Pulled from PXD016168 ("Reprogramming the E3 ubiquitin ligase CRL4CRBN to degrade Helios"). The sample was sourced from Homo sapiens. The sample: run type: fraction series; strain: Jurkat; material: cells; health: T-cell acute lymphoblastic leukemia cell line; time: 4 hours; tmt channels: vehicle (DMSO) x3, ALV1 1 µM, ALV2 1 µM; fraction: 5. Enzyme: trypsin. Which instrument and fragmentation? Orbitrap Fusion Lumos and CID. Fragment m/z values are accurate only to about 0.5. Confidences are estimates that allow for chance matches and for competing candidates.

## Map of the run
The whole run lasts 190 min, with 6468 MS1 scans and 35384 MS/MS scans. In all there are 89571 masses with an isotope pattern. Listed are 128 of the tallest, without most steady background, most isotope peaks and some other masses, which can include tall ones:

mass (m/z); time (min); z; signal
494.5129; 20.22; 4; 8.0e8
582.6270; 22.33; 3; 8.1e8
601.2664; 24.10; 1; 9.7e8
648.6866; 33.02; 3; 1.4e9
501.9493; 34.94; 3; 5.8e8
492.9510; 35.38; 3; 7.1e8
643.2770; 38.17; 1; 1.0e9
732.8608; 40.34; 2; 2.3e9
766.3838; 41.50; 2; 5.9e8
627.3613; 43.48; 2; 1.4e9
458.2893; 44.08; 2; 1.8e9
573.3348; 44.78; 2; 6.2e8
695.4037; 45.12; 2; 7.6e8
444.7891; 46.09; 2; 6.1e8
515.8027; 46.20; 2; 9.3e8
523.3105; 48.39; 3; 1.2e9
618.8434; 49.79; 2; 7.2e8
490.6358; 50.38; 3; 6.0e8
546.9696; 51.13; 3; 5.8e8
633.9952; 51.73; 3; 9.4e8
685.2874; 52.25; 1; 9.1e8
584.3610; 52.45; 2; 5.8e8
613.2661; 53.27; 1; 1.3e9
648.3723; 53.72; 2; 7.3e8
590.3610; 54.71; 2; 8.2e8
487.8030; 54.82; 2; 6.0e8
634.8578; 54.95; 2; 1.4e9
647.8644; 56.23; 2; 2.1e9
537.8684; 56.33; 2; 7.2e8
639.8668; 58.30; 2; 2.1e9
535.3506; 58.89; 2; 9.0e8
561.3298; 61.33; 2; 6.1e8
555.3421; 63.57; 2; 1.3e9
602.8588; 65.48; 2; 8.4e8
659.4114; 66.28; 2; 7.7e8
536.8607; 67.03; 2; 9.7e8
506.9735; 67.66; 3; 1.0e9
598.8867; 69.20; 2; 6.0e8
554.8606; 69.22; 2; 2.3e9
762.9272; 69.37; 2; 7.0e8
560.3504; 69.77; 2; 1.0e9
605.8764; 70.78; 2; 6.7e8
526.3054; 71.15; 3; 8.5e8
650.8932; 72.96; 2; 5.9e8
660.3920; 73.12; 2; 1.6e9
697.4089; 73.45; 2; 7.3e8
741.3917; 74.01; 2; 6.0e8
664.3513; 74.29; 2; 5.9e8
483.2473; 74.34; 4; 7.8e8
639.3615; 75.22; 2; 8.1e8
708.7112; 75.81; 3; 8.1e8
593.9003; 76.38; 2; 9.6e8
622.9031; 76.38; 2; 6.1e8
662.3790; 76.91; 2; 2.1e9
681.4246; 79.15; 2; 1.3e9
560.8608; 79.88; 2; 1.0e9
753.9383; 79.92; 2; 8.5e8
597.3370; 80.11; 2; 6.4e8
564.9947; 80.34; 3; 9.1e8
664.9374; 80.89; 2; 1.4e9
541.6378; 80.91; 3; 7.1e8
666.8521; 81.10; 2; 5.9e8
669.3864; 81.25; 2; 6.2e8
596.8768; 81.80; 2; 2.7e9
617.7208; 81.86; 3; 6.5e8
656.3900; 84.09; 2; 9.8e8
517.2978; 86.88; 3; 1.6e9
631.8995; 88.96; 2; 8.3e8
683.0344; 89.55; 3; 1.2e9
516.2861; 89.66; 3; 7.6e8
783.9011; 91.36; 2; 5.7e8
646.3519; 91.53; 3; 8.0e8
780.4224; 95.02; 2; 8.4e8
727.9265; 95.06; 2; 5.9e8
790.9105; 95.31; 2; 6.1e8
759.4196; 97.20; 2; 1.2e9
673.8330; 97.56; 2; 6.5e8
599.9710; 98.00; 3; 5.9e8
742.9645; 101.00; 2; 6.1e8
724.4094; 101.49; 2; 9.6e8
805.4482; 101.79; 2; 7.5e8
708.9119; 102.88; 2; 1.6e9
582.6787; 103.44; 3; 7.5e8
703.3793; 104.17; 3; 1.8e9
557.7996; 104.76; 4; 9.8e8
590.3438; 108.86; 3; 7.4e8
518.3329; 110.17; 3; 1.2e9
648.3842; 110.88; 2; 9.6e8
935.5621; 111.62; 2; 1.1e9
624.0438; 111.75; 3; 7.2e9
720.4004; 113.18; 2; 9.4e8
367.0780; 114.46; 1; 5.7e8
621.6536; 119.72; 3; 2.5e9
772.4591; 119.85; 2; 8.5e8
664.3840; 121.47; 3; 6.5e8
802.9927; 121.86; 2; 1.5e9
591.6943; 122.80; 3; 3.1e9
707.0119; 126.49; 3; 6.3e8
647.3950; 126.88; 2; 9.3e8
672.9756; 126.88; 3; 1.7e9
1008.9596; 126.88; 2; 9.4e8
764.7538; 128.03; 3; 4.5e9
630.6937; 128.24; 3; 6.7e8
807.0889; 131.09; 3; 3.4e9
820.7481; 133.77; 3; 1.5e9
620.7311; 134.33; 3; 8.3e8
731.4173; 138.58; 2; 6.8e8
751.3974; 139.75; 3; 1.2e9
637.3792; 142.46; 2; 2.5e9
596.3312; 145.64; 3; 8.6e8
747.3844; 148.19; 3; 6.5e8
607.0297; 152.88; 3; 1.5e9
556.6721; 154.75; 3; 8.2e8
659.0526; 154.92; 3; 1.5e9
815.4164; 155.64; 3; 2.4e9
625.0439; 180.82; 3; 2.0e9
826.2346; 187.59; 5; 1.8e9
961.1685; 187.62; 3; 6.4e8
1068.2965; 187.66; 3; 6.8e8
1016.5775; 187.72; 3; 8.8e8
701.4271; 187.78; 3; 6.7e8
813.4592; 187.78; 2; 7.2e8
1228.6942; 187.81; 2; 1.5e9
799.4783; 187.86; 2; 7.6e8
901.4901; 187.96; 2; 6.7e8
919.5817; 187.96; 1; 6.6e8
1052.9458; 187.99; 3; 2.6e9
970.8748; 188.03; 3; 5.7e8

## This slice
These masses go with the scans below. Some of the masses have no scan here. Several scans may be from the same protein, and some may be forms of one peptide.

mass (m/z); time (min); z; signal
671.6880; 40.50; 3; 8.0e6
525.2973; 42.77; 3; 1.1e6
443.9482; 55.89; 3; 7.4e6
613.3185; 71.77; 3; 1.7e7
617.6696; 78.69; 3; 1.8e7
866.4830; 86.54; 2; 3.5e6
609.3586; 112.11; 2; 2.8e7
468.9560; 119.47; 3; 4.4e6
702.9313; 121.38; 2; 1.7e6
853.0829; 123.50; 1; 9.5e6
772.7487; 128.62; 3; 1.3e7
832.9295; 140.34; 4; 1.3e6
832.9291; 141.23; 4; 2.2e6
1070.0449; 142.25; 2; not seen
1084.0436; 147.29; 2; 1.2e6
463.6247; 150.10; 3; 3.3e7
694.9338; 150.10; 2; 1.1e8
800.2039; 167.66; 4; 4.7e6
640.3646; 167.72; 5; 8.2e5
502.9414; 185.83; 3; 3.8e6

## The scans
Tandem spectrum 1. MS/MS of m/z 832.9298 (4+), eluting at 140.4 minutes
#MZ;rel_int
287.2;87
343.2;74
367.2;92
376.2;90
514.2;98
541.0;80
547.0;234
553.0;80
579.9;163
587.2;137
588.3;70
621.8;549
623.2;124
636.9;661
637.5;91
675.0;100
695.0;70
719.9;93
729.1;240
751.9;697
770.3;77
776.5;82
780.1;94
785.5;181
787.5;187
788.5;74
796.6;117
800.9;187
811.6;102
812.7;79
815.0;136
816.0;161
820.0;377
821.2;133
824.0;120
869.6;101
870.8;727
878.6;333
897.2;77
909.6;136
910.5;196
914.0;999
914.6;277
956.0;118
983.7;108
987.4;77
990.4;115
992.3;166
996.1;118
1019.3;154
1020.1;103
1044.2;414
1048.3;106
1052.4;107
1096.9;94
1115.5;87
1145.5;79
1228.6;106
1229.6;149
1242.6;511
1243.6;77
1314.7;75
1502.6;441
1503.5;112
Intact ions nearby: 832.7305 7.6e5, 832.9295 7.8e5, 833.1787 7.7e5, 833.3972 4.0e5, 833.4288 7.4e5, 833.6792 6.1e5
Putative peptide: (tmt)-LPPRPGC(cam)PPAPSISVAPYPSAC(cam)SLEHWR
Match confidence: 90%
Source protein: Valine--tRNA ligase, mitochondrial (VARS2, Q5ST30)
Labelled peaks: 914.0 b16 2+, 751.9 y12 2+, 636.9 b10 2+, 621.8 y10 2+, 1242.6 y10, 1502.6 y12, 1044.2 b18 2+, 820.0 b14-H2O 2+, 878.6 b15 2+, 729.1 b12 2+, 787.5 y13 2+, 785.5 b13 2+, 1503.5 y12 M+1, 1052.4 b27 3+, 869.6 b15-H2O 2+, 553.0 b8 2+, 1145.5 y9, 1243.6 y10 M+1, 987.4 y7

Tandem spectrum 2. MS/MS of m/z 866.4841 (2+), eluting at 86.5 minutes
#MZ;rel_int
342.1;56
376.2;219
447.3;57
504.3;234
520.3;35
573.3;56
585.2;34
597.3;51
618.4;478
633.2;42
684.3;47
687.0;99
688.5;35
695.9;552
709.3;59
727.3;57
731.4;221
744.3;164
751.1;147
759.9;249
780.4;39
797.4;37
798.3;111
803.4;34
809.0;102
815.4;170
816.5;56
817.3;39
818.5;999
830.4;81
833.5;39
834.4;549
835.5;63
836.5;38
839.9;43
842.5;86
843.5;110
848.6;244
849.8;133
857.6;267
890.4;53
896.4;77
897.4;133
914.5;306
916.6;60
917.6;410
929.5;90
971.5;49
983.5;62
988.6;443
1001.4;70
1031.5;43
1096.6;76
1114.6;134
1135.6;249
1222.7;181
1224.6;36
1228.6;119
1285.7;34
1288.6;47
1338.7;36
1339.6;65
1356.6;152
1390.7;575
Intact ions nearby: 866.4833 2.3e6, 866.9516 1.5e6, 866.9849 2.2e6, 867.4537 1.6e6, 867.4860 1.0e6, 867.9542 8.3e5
Putative peptide: VNQPASFAVSLNGAK(tmt)
Match confidence: 99%
Source protein: Filamin-A (FLNA, P21333)
Labelled peaks: 818.5 y6, 1390.7 y12, 695.9 y12 2+, 618.4 y4, 988.6 y8, 917.6 y7, 914.5 b9, 857.6 p-H2O 2+, 759.9 y13 2+, 1135.6 y9, 504.3 y3, 731.4 y5, 376.2 y1, 1222.7 y10, 815.4 b8, 744.3 b7, 1356.6 b14, 751.1 y13-H2O 2+, 1114.6 b11, 897.4 b9-NH3, 1228.6 b12, 798.3 b8-NH3, 687.0 y12-H2O 2+, 896.4 b9-H2O, 1096.6 b11-H2O, 1001.4 b10, 1339.6 b14-NH3, 983.5 b10-H2O, 447.3 y2, 727.3 b7-NH3, 816.5 b8 M+1, 342.1 b3, 597.3 b6, 971.5 y8-NH3, 797.4 b8-H2O, 1338.7 b14-H2O, 1285.7 b13

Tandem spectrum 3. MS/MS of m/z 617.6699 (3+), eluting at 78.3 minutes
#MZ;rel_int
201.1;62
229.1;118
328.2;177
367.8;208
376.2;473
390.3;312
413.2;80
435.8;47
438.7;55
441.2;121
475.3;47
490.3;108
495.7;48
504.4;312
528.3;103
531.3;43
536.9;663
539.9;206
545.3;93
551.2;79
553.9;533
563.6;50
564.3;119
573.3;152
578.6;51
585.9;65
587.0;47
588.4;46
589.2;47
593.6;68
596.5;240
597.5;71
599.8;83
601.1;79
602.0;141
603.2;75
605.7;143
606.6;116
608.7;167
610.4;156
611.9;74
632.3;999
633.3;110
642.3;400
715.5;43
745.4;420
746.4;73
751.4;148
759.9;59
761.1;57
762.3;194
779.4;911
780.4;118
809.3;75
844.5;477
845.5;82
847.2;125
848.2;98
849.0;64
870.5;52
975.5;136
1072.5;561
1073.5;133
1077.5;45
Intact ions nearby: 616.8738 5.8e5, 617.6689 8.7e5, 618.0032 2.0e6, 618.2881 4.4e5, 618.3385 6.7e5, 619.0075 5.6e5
Putative peptide: (tmt)-GLQNHPMVLPIC(cam)SR
Match confidence: 99%
Source protein: Valine--tRNA ligase, mitochondrial (VARS2, Q5ST30)
Labelled peaks: 632.3 y5, 779.4 b5, 536.9 y9 2+, 1072.5 y9, 553.9 b8 2+, 844.5 y7, 745.4 y6, 642.3 b4, 390.3 b5 2+, 504.4 b7 2+, 596.5 y10-H2O 2+, 762.3 b5-NH3, 610.4 b9 2+, 751.4 a5, 605.7 y10 2+, 975.5 y8, 1073.5 y9 M+1, 780.4 b5 M+1, 633.3 y5 M+1, 528.3 b3, 545.3 b8-NH3 2+ or b8-H2O 2+, 845.5 y7 M+1, 746.4 y6 M+1, 438.7 b6 2+, 715.5 b11 2+

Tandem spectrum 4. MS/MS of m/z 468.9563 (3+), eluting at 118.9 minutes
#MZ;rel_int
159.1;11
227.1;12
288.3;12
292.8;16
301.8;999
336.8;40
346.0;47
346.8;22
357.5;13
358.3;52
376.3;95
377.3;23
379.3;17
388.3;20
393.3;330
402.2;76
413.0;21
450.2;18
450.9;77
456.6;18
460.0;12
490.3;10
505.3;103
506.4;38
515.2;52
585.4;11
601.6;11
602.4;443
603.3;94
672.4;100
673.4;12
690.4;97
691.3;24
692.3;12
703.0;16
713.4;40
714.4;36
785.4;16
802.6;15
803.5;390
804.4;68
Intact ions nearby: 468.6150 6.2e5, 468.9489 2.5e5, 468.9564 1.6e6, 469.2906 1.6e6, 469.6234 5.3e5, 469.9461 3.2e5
Putative peptide: (tmt)-M(ox)LLSLPEK(tmt)
Match confidence: 99%
Source protein: Cell cycle and apoptosis regulator protein 2 (CCAR2, Q8N163)
Labelled peaks: 301.8 y3 2+, 602.4 y3, 803.5 b5, 505.3 y2, 672.4 b4-H2O, 690.4 b4, 376.3 y1, 450.9 b6 2+, 804.4 b5 M+1, 346.0 b4 2+, 336.8 b4-H2O 2+, 506.4 y2 M+1, 691.3 b4 M+1, 673.4 b4-H2O M+1

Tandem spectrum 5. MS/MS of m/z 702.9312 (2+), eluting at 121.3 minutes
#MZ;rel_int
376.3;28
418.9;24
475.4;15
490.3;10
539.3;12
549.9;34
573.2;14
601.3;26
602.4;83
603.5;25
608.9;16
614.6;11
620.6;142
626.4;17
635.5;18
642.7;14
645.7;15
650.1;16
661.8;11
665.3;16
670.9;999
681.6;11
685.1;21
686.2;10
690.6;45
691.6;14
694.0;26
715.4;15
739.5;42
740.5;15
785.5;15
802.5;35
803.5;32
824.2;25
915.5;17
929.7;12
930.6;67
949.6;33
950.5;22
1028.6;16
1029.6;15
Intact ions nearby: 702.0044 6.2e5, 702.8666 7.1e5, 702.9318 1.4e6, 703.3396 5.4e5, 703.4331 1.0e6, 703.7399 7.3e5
Same neutral mass as scan 4, at another charge, but 2 min later. The peaks in common include scan 4's b4, y1 and y3.
Putative peptide: (tmt)-M(ox)LLSLPEK(tmt)
Match confidence: 90%
Source protein: Cell cycle and apoptosis regulator protein 2 (CCAR2, Q8N163)
Labelled peaks: 602.4 y3, 690.6 b4, 802.5 y5, 376.3 y1, 694.0 p-H2O 2+, 691.6 b4 M+1

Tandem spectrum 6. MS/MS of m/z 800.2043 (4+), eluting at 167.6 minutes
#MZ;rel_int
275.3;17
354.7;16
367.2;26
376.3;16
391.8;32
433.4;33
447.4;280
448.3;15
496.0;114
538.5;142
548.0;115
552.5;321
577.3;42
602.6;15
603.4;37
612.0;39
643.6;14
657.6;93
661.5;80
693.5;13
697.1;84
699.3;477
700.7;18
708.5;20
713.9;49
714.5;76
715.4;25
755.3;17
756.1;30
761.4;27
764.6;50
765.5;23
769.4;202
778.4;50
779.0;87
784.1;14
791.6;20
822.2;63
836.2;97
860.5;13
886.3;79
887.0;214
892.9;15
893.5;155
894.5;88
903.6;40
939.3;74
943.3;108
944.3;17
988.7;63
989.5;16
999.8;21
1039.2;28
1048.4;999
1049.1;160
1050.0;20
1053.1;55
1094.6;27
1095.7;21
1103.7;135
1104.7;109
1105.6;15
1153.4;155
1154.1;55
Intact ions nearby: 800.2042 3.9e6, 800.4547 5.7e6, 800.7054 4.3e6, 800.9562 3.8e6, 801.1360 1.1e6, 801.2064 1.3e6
Putative peptide: (tmt)-HPLMGQPLPLITDYAVQPHVGTGAVK(tmt)
Match confidence: 99%
Source protein: Valine--tRNA ligase, mitochondrial (VARS2, Q5ST30)
Labelled peaks: 1048.4 y18 2+, 699.3 y18 3+, 552.5 b8 2+, 447.4 b6 2+, 887.0 y15 2+, 769.4 y20 3+ or y13-H2O 2+, 893.5 b6, 1153.4 y20 2+, 1103.7 b8, 548.0 y9 2+, 496.0 b7 2+, 943.3 y16 2+, 836.2 y14 2+, 657.6 b10 2+, 894.5 b6 M+1, 697.1 y12 2+, 661.5 y11 2+, 939.3 b15 2+, 988.7 b16 2+, 822.2 b13 2+, 764.6 b12 2+, 778.4 y13 2+, 713.9 b11 2+, 577.3 b3, 903.6 b14 2+, 612.0 y10 2+, 603.4 y4, 1039.2 y18-H2O 2+, 1094.6 y9, 761.4 y6, 367.2 b1, 1095.7 y9 M+1, 999.8 y17 2+

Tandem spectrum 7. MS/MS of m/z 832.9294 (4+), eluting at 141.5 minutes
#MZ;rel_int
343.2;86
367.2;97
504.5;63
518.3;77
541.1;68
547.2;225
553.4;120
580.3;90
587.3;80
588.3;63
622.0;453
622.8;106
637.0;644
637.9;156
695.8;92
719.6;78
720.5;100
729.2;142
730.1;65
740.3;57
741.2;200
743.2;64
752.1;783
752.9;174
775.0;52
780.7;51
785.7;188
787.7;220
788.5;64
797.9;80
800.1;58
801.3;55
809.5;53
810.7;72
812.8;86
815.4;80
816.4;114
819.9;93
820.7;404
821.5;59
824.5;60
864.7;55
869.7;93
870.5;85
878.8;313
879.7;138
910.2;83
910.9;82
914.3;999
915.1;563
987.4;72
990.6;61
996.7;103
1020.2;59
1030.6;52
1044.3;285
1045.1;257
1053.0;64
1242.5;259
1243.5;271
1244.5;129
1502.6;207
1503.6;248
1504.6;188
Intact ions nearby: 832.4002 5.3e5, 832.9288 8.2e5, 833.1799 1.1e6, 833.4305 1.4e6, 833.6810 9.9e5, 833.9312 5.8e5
The same precursor as scan 1. Shared peaks include that scan's b16 2+, b18 2+, y7, y10, y10 2+, y12, y12 2+ and y13 2+.
Putative peptide: (tmt)-LPPRPGC(cam)PPAPSISVAPYPSAC(cam)SLEHWR
Match confidence: 90%
Source protein: Valine--tRNA ligase, mitochondrial (VARS2, Q5ST30)
Labelled peaks: 914.3 b16 2+, 752.1 y12 2+, 637.0 b10 2+, 622.0 y10 2+, 878.8 b15 2+, 1044.3 b18 2+, 1242.5 y10, 787.7 y13 2+, 1502.6 y12, 785.7 b13 2+, 729.2 b12 2+, 869.7 b15-H2O 2+, 819.9 b14-H2O 2+, 343.2 b1 or y2-H2O, 587.3 y15 3+, 987.4 y7, 504.5 b7 2+, 740.3 y5, 809.5 y6-H2O, 775.0 y21 3+

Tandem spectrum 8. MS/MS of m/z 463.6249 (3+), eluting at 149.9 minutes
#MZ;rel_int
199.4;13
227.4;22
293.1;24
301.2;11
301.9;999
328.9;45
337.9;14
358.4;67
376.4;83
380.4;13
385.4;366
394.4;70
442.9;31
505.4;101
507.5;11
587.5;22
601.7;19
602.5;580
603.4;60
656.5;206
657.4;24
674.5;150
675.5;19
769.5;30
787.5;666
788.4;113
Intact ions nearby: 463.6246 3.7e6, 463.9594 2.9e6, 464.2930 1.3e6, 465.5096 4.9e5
Compared with scan 4, the neutral mass is about 15.99 Da lighter. Shared peaks include that scan's y1, y2, y3 and y3 2+. Moved by the same mass, divided by the ion's charge: scan 4's b4 to 674.5, b5 to 787.5, b6 2+ to 442.9.
Putative peptide: (tmt)-MLLSLPEK(tmt)
Match confidence: 99%
Source protein: Cell cycle and apoptosis regulator protein 2 (CCAR2, Q8N163)
Labelled peaks: 301.9 y3 2+, 787.5 b5, 602.5 y3, 385.4 b5-H2O 2+, 656.5 b4-H2O, 674.5 b4, 788.4 b5 M+1, 505.4 y2, 376.4 y1, 394.4 b5 2+, 603.4 y3 M+1, 328.9 b4-H2O 2+, 442.9 b6 2+, 769.5 b5-H2O, 657.4 b4-H2O M+1, 587.5 b3, 675.5 b4 M+1

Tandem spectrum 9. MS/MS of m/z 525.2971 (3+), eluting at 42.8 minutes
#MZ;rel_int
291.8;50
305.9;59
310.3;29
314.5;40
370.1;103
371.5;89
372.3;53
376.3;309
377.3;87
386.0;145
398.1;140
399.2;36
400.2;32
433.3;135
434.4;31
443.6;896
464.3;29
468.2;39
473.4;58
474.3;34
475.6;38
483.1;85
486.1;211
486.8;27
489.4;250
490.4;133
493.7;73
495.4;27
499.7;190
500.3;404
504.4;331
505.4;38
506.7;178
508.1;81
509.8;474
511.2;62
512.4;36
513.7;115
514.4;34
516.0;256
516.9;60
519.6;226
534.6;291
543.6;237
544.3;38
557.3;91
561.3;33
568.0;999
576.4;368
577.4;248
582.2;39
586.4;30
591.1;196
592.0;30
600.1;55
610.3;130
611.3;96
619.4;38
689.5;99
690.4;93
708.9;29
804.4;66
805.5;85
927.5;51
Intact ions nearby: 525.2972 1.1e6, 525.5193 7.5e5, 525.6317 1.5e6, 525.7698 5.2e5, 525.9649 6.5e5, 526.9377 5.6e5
Putative peptide: (tmt)-VGSHC(cam)DLSLK(tmt)
Match confidence: 99%
Source protein: Filamin-A (FLNA, P21333)
Labelled peaks: 443.6 b6 2+, 576.4 y3, 376.3 y1, 489.4 y2, 543.6 b8 2+, 519.6 p-H2O 3+, 499.7 b7 2+, 386.0 b5 2+, 610.3 b4, 689.5 y4, 377.3 y1 M+1, 483.1 y6 2+, 804.4 y5, 473.4 b3

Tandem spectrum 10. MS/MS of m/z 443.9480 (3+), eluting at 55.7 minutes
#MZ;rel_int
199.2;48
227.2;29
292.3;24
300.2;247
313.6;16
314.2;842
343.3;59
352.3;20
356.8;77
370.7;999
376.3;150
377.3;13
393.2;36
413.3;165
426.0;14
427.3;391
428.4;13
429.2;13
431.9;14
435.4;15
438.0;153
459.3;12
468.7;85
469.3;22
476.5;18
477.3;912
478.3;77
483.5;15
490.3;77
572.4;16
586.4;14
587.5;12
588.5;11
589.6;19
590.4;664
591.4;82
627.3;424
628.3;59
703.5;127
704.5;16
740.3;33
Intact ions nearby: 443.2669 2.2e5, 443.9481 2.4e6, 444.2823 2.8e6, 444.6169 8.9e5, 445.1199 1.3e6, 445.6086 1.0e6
Putative peptide: (tmt)-YPHLITK(tmt)
Match confidence: 99%
Source protein: Helicase ARIP4 (RAD54L2, Q9Y4B4)
Labelled peaks: 370.7 b4 2+, 477.3 y2, 314.2 b3 2+, 590.4 y3, 627.3 b3, 427.3 b5 2+, 438.0 p-H2O 3+, 376.3 y1, 703.5 y4, 591.4 y3 M+1, 490.3 b2, 478.3 y2 M+1, 628.3 b3 M+1, 343.3 y4-H2O 2+, 393.2 b1, 740.3 b4, 352.3 y4 2+, 704.5 y4 M+1, 377.3 y1 M+1

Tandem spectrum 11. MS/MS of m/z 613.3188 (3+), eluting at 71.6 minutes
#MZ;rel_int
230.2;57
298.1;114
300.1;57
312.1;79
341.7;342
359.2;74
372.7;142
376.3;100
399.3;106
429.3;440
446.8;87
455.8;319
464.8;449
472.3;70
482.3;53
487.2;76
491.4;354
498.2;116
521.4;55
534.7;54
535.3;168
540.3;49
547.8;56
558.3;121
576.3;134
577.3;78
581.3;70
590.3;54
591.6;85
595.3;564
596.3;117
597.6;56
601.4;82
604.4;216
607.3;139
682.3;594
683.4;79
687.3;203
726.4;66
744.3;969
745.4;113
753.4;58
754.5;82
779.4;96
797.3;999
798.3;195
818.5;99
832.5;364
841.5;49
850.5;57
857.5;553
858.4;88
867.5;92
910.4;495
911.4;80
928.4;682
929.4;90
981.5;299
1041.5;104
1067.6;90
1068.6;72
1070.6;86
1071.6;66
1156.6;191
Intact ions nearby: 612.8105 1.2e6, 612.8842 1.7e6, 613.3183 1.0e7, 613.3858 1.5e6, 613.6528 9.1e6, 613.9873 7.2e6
Putative peptide: (tmt)-QEAEGLALDSPWHR
Match confidence: 99%
Source protein: Zinc finger protein 444 (ZNF444, Q8N0Y2)
Labelled peaks: 797.3 y6, 744.3 b5, 928.4 b7, 682.3 y5, 595.3 y4, 857.5 b6, 910.4 y7, 464.8 b7 2+, 429.3 b6 2+, 832.5 b13 2+, 491.4 y8 2+, 341.7 y5 2+, 455.8 y7 2+, 981.5 y8, 687.3 b4, 798.3 y6 M+1, 1156.6 b9, 372.7 b5 2+, 607.3 p-H2O 3+, 576.3 y10 2+, 558.3 b3, 596.3 y4 M+1, 498.2 y3, 298.1 y4 2+ or y7-H2O 3+, 745.4 b5 M+1, 399.3 y6 2+, 1041.5 b8, 779.4 y6-H2O, 929.4 b7 M+1, 858.4 b6 M+1, 446.8 y7-H2O 2+, 911.4 y7 M+1, 312.1 y2, 683.4 y5 M+1, 487.2 b2, 726.4 b5-H2O, 547.8 y9 2+, 521.4 b8 2+, 482.3 y8-H2O 2+, 540.3 b3-H2O

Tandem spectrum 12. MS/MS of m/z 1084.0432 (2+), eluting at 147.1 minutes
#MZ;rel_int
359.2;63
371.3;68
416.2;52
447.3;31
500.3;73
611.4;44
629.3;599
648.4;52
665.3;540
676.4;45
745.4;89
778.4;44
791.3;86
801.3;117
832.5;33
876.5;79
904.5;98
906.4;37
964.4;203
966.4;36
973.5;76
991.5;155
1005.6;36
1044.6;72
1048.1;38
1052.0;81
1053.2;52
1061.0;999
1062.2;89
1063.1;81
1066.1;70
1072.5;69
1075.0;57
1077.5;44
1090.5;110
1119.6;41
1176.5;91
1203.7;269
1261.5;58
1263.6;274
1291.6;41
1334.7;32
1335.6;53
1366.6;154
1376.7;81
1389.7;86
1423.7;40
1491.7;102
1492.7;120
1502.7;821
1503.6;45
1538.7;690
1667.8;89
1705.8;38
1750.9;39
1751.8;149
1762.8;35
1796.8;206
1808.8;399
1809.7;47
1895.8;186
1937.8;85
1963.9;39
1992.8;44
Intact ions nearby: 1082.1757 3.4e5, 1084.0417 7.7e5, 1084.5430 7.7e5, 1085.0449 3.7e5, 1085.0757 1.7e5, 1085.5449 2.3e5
Putative peptide: (tmt)-EGPYS(fo)ISVLYGDEEVPR
Match confidence: 90%
Source protein: Filamin-A (FLNA, P21333)
Labelled peaks: 1538.7 b12, 629.3 y5, 1808.8 y16, 1263.6 y11, 1203.7 b9, 1796.8 b14, 964.4 y8, 1895.8 b15, 991.5 b7, 1366.6 b10, 1751.8 y15, 801.3 y7, 1090.5 b8, 1491.7 y13, 904.5 b6, 1176.5 y10, 1667.8 b13, 791.3 b5, 1376.7 y12, 973.5 b7-H2O, 500.3 y4, 1072.5 b8-H2O, 371.3 y3, 359.2 b1, 1075.0 p-H2O 2+, 416.2 b2, 648.4 a4, 1809.7 y16 M+1, 676.4 b4, 1992.8 b16, 611.4 y5-H2O, 1077.5 y9, 1423.7 b11

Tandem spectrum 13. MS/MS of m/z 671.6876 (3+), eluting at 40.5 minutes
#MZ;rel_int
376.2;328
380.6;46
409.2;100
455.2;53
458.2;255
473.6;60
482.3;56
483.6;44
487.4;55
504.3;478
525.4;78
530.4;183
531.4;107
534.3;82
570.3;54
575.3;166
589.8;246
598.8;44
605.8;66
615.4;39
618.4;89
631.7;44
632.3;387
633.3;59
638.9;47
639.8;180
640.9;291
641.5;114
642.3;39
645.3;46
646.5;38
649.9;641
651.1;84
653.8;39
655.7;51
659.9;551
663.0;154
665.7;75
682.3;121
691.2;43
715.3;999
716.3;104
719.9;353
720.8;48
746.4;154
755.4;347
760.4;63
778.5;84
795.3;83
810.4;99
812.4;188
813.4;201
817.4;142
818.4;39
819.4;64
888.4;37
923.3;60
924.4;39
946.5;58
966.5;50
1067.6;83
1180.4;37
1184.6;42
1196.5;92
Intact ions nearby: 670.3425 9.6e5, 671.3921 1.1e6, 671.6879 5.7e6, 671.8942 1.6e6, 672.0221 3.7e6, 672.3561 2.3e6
Putative peptide: (tmt)-EVPC(cam)PPGTEGQGAQK(tmt)
Match confidence: 99%
Source protein: Helicase ARIP4 (RAD54L2, Q9Y4B4)
Labelled peaks: 715.3 b4, 649.9 y11 2+, 504.3 y2, 632.3 y4, 719.9 b12 2+, 755.4 b13 2+, 376.2 y1, 640.9 y11-H2O 2+, 458.2 b2, 589.8 b9-H2O 2+, 812.4 b5, 575.3 y3, 746.4 b13-H2O 2+, 817.4 y6, 682.3 b11-H2O 2+, 716.3 b4 M+1, 409.2 y6 2+, 810.4 b14-H2O 2+, 1196.5 b9, 618.4 b10-H2O 2+, 778.5 y13 2+, 1067.6 b8, 534.3 b8 2+, 760.4 y5, 633.3 y4 M+1, 946.5 y7, 966.5 b7, 380.6 y5 2+, 598.8 b9 2+, 1184.6 y10-NH3, 818.4 y6 M+1, 615.4 y4-NH3

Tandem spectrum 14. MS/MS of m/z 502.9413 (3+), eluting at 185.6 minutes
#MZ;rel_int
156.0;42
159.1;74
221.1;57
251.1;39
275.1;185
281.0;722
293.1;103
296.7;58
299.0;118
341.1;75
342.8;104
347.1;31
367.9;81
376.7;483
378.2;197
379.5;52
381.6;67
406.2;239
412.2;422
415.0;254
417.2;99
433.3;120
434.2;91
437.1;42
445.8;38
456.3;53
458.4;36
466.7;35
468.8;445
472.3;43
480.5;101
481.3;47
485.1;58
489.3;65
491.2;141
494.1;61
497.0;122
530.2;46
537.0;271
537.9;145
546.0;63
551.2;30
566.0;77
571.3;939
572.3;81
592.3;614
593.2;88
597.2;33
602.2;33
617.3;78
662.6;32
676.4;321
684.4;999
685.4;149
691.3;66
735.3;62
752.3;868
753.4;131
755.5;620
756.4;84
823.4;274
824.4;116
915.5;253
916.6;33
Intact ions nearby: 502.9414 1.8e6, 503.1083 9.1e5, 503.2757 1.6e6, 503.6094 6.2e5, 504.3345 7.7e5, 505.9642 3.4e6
Putative peptide: (tmt)-LLDIAC(cam)WIHH
Match confidence: 99%
Source protein: Cathepsin D (CTSD, P07339)
Labelled peaks: 684.4 b4, 571.3 b3, 752.3 y5, 755.5 b5, 592.3 y4, 376.7 y5 2+, 468.8 y7 2+, 412.2 y6 2+, 676.4 b9 2+, 823.4 y6, 915.5 b6, 406.2 y3, 378.2 b5 2+, 275.1 y2-H2O or y6 3+, 685.4 b4 M+1, 753.4 y5 M+1, 497.0 p-H2O 3+, 824.4 y6 M+1, 342.8 b4 2+, 293.1 y2, 593.2 y4 M+1, 756.4 b5 M+1, 572.3 b3 M+1, 159.1 immonium W, 296.7 y4 2+, 456.3 b2, 156.0 y1, 458.4 b6 2+, 916.6 b6 M+1

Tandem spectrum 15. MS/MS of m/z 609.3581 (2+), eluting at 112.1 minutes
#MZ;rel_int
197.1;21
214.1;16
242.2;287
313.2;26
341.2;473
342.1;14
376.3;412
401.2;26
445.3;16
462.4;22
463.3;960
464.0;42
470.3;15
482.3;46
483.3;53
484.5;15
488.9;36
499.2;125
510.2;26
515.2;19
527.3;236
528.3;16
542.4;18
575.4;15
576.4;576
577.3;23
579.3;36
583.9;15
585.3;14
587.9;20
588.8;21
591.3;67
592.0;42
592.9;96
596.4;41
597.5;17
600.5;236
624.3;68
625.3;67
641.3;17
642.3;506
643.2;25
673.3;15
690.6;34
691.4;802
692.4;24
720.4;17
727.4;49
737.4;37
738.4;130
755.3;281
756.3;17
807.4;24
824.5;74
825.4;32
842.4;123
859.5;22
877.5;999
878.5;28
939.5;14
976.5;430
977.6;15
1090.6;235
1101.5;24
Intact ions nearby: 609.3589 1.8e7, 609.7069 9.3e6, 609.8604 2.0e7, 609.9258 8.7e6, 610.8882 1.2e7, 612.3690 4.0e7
Putative peptide: no reliable match

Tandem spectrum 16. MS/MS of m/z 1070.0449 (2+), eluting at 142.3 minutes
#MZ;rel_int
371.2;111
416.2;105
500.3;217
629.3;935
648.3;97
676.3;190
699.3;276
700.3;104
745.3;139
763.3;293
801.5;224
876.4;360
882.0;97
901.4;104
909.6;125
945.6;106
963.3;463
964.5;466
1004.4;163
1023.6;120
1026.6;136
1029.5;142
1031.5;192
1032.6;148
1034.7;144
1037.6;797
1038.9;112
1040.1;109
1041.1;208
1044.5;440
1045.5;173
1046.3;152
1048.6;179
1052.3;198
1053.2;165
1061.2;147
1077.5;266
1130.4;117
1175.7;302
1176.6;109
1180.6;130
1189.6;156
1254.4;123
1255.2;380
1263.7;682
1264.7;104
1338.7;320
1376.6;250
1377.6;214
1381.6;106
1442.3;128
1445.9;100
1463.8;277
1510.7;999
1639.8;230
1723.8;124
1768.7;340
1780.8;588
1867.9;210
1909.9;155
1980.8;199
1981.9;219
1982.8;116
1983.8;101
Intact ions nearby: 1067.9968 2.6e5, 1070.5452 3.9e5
Relative to scan 12, the neutral mass is about 28.00 Da lighter. Shared peaks include scan 12's y4, y5, y7, y8, y9, y10, y11 and y12. Shifted by that mass: scan 12's b5 to 763.3, b6 to 876.4, b7 to 963.3, b9 to 1175.7, b10 to 1338.7.
Putative peptide: (tmt)-EGPYSISVLYGDEEVPR
Match confidence: 99%
Source protein: Filamin-A (FLNA, P21333)
Labelled peaks: 1510.7 b12, 629.3 y5, 1263.7 y11, 1780.8 y16, 964.5 y8, 963.3 b7, 1044.5 b8-H2O, 876.4 b6, 1768.7 b14, 1338.7 b10, 1175.7 b9, 763.3 b5, 1463.8 y13, 1077.5 y9, 1376.6 y12, 1639.8 b13, 801.5 y7, 500.3 y4, 1377.6 y12 M+1, 1867.9 b15, 676.3 b4, 1045.5 b8-H2O M+1, 1061.2 p-H2O 2+, 745.3 b5-H2O, 1723.8 y15, 371.2 y3, 1176.6 y10, 945.6 b7-H2O, 416.2 b2, 1264.7 y11 M+1, 882.0 y16-H2O 2+, 648.3 a4

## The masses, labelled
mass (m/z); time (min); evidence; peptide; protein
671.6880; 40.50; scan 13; (tmt)-EVPC(cam)PPGTEGQGAQK(tmt); RAD54L2
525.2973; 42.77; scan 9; (tmt)-VGSHC(cam)DLSLK(tmt); FLNA
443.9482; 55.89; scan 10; (tmt)-YPHLITK(tmt); RAD54L2
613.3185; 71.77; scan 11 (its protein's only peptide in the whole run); (tmt)-QEAEGLALDSPWHR; ZNF444 (rests on one peptide)
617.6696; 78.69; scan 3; (tmt)-GLQNHPMVLPIC(cam)SR; VARS2
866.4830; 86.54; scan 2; VNQPASFAVSLNGAK(tmt); FLNA
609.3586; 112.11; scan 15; no label; -
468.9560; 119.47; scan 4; (tmt)-M(ox)LLSLPEK(tmt); CCAR2
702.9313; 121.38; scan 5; (tmt)-M(ox)LLSLPEK(tmt); CCAR2
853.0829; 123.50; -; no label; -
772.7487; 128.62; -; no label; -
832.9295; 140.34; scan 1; (tmt)-LPPRPGC(cam)PPAPSISVAPYPSAC(cam)SLEHWR; VARS2
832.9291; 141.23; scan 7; (tmt)-LPPRPGC(cam)PPAPSISVAPYPSAC(cam)SLEHWR; VARS2
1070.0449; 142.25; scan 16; (tmt)-EGPYSISVLYGDEEVPR; FLNA
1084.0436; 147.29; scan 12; (tmt)-EGPYS(fo)ISVLYGDEEVPR; FLNA
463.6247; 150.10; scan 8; (tmt)-MLLSLPEK(tmt); CCAR2
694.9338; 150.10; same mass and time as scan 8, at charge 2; (tmt)-MLLSLPEK(tmt); CCAR2
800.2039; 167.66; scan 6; (tmt)-HPLMGQPLPLITDYAVQPHVGTGAVK(tmt); VARS2
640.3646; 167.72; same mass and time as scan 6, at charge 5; (tmt)-HPLMGQPLPLITDYAVQPHVGTGAVK(tmt); VARS2
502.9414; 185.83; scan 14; (tmt)-LLDIAC(cam)WIHH; CTSD

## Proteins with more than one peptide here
- Scans 1, 3, 6 and 7: 3 peptides of Valine--tRNA ligase, mitochondrial (VARS2, Q5ST30). These scans cover residues 367-392, 454-467 and 868-895 of its 1063 residues.
- Scans 2, 9, 12 and 16: 3 peptides of Filamin-A (FLNA, P21333). These scans cover residues 1516-1532, 2156-2165 and 2347-2361 of its 2647 residues.
- Scans 10 and 13: 2 peptides of Helicase ARIP4 (RAD54L2, Q9Y4B4). These scans cover residues 761-775 and 937-943 of its 1467 residues.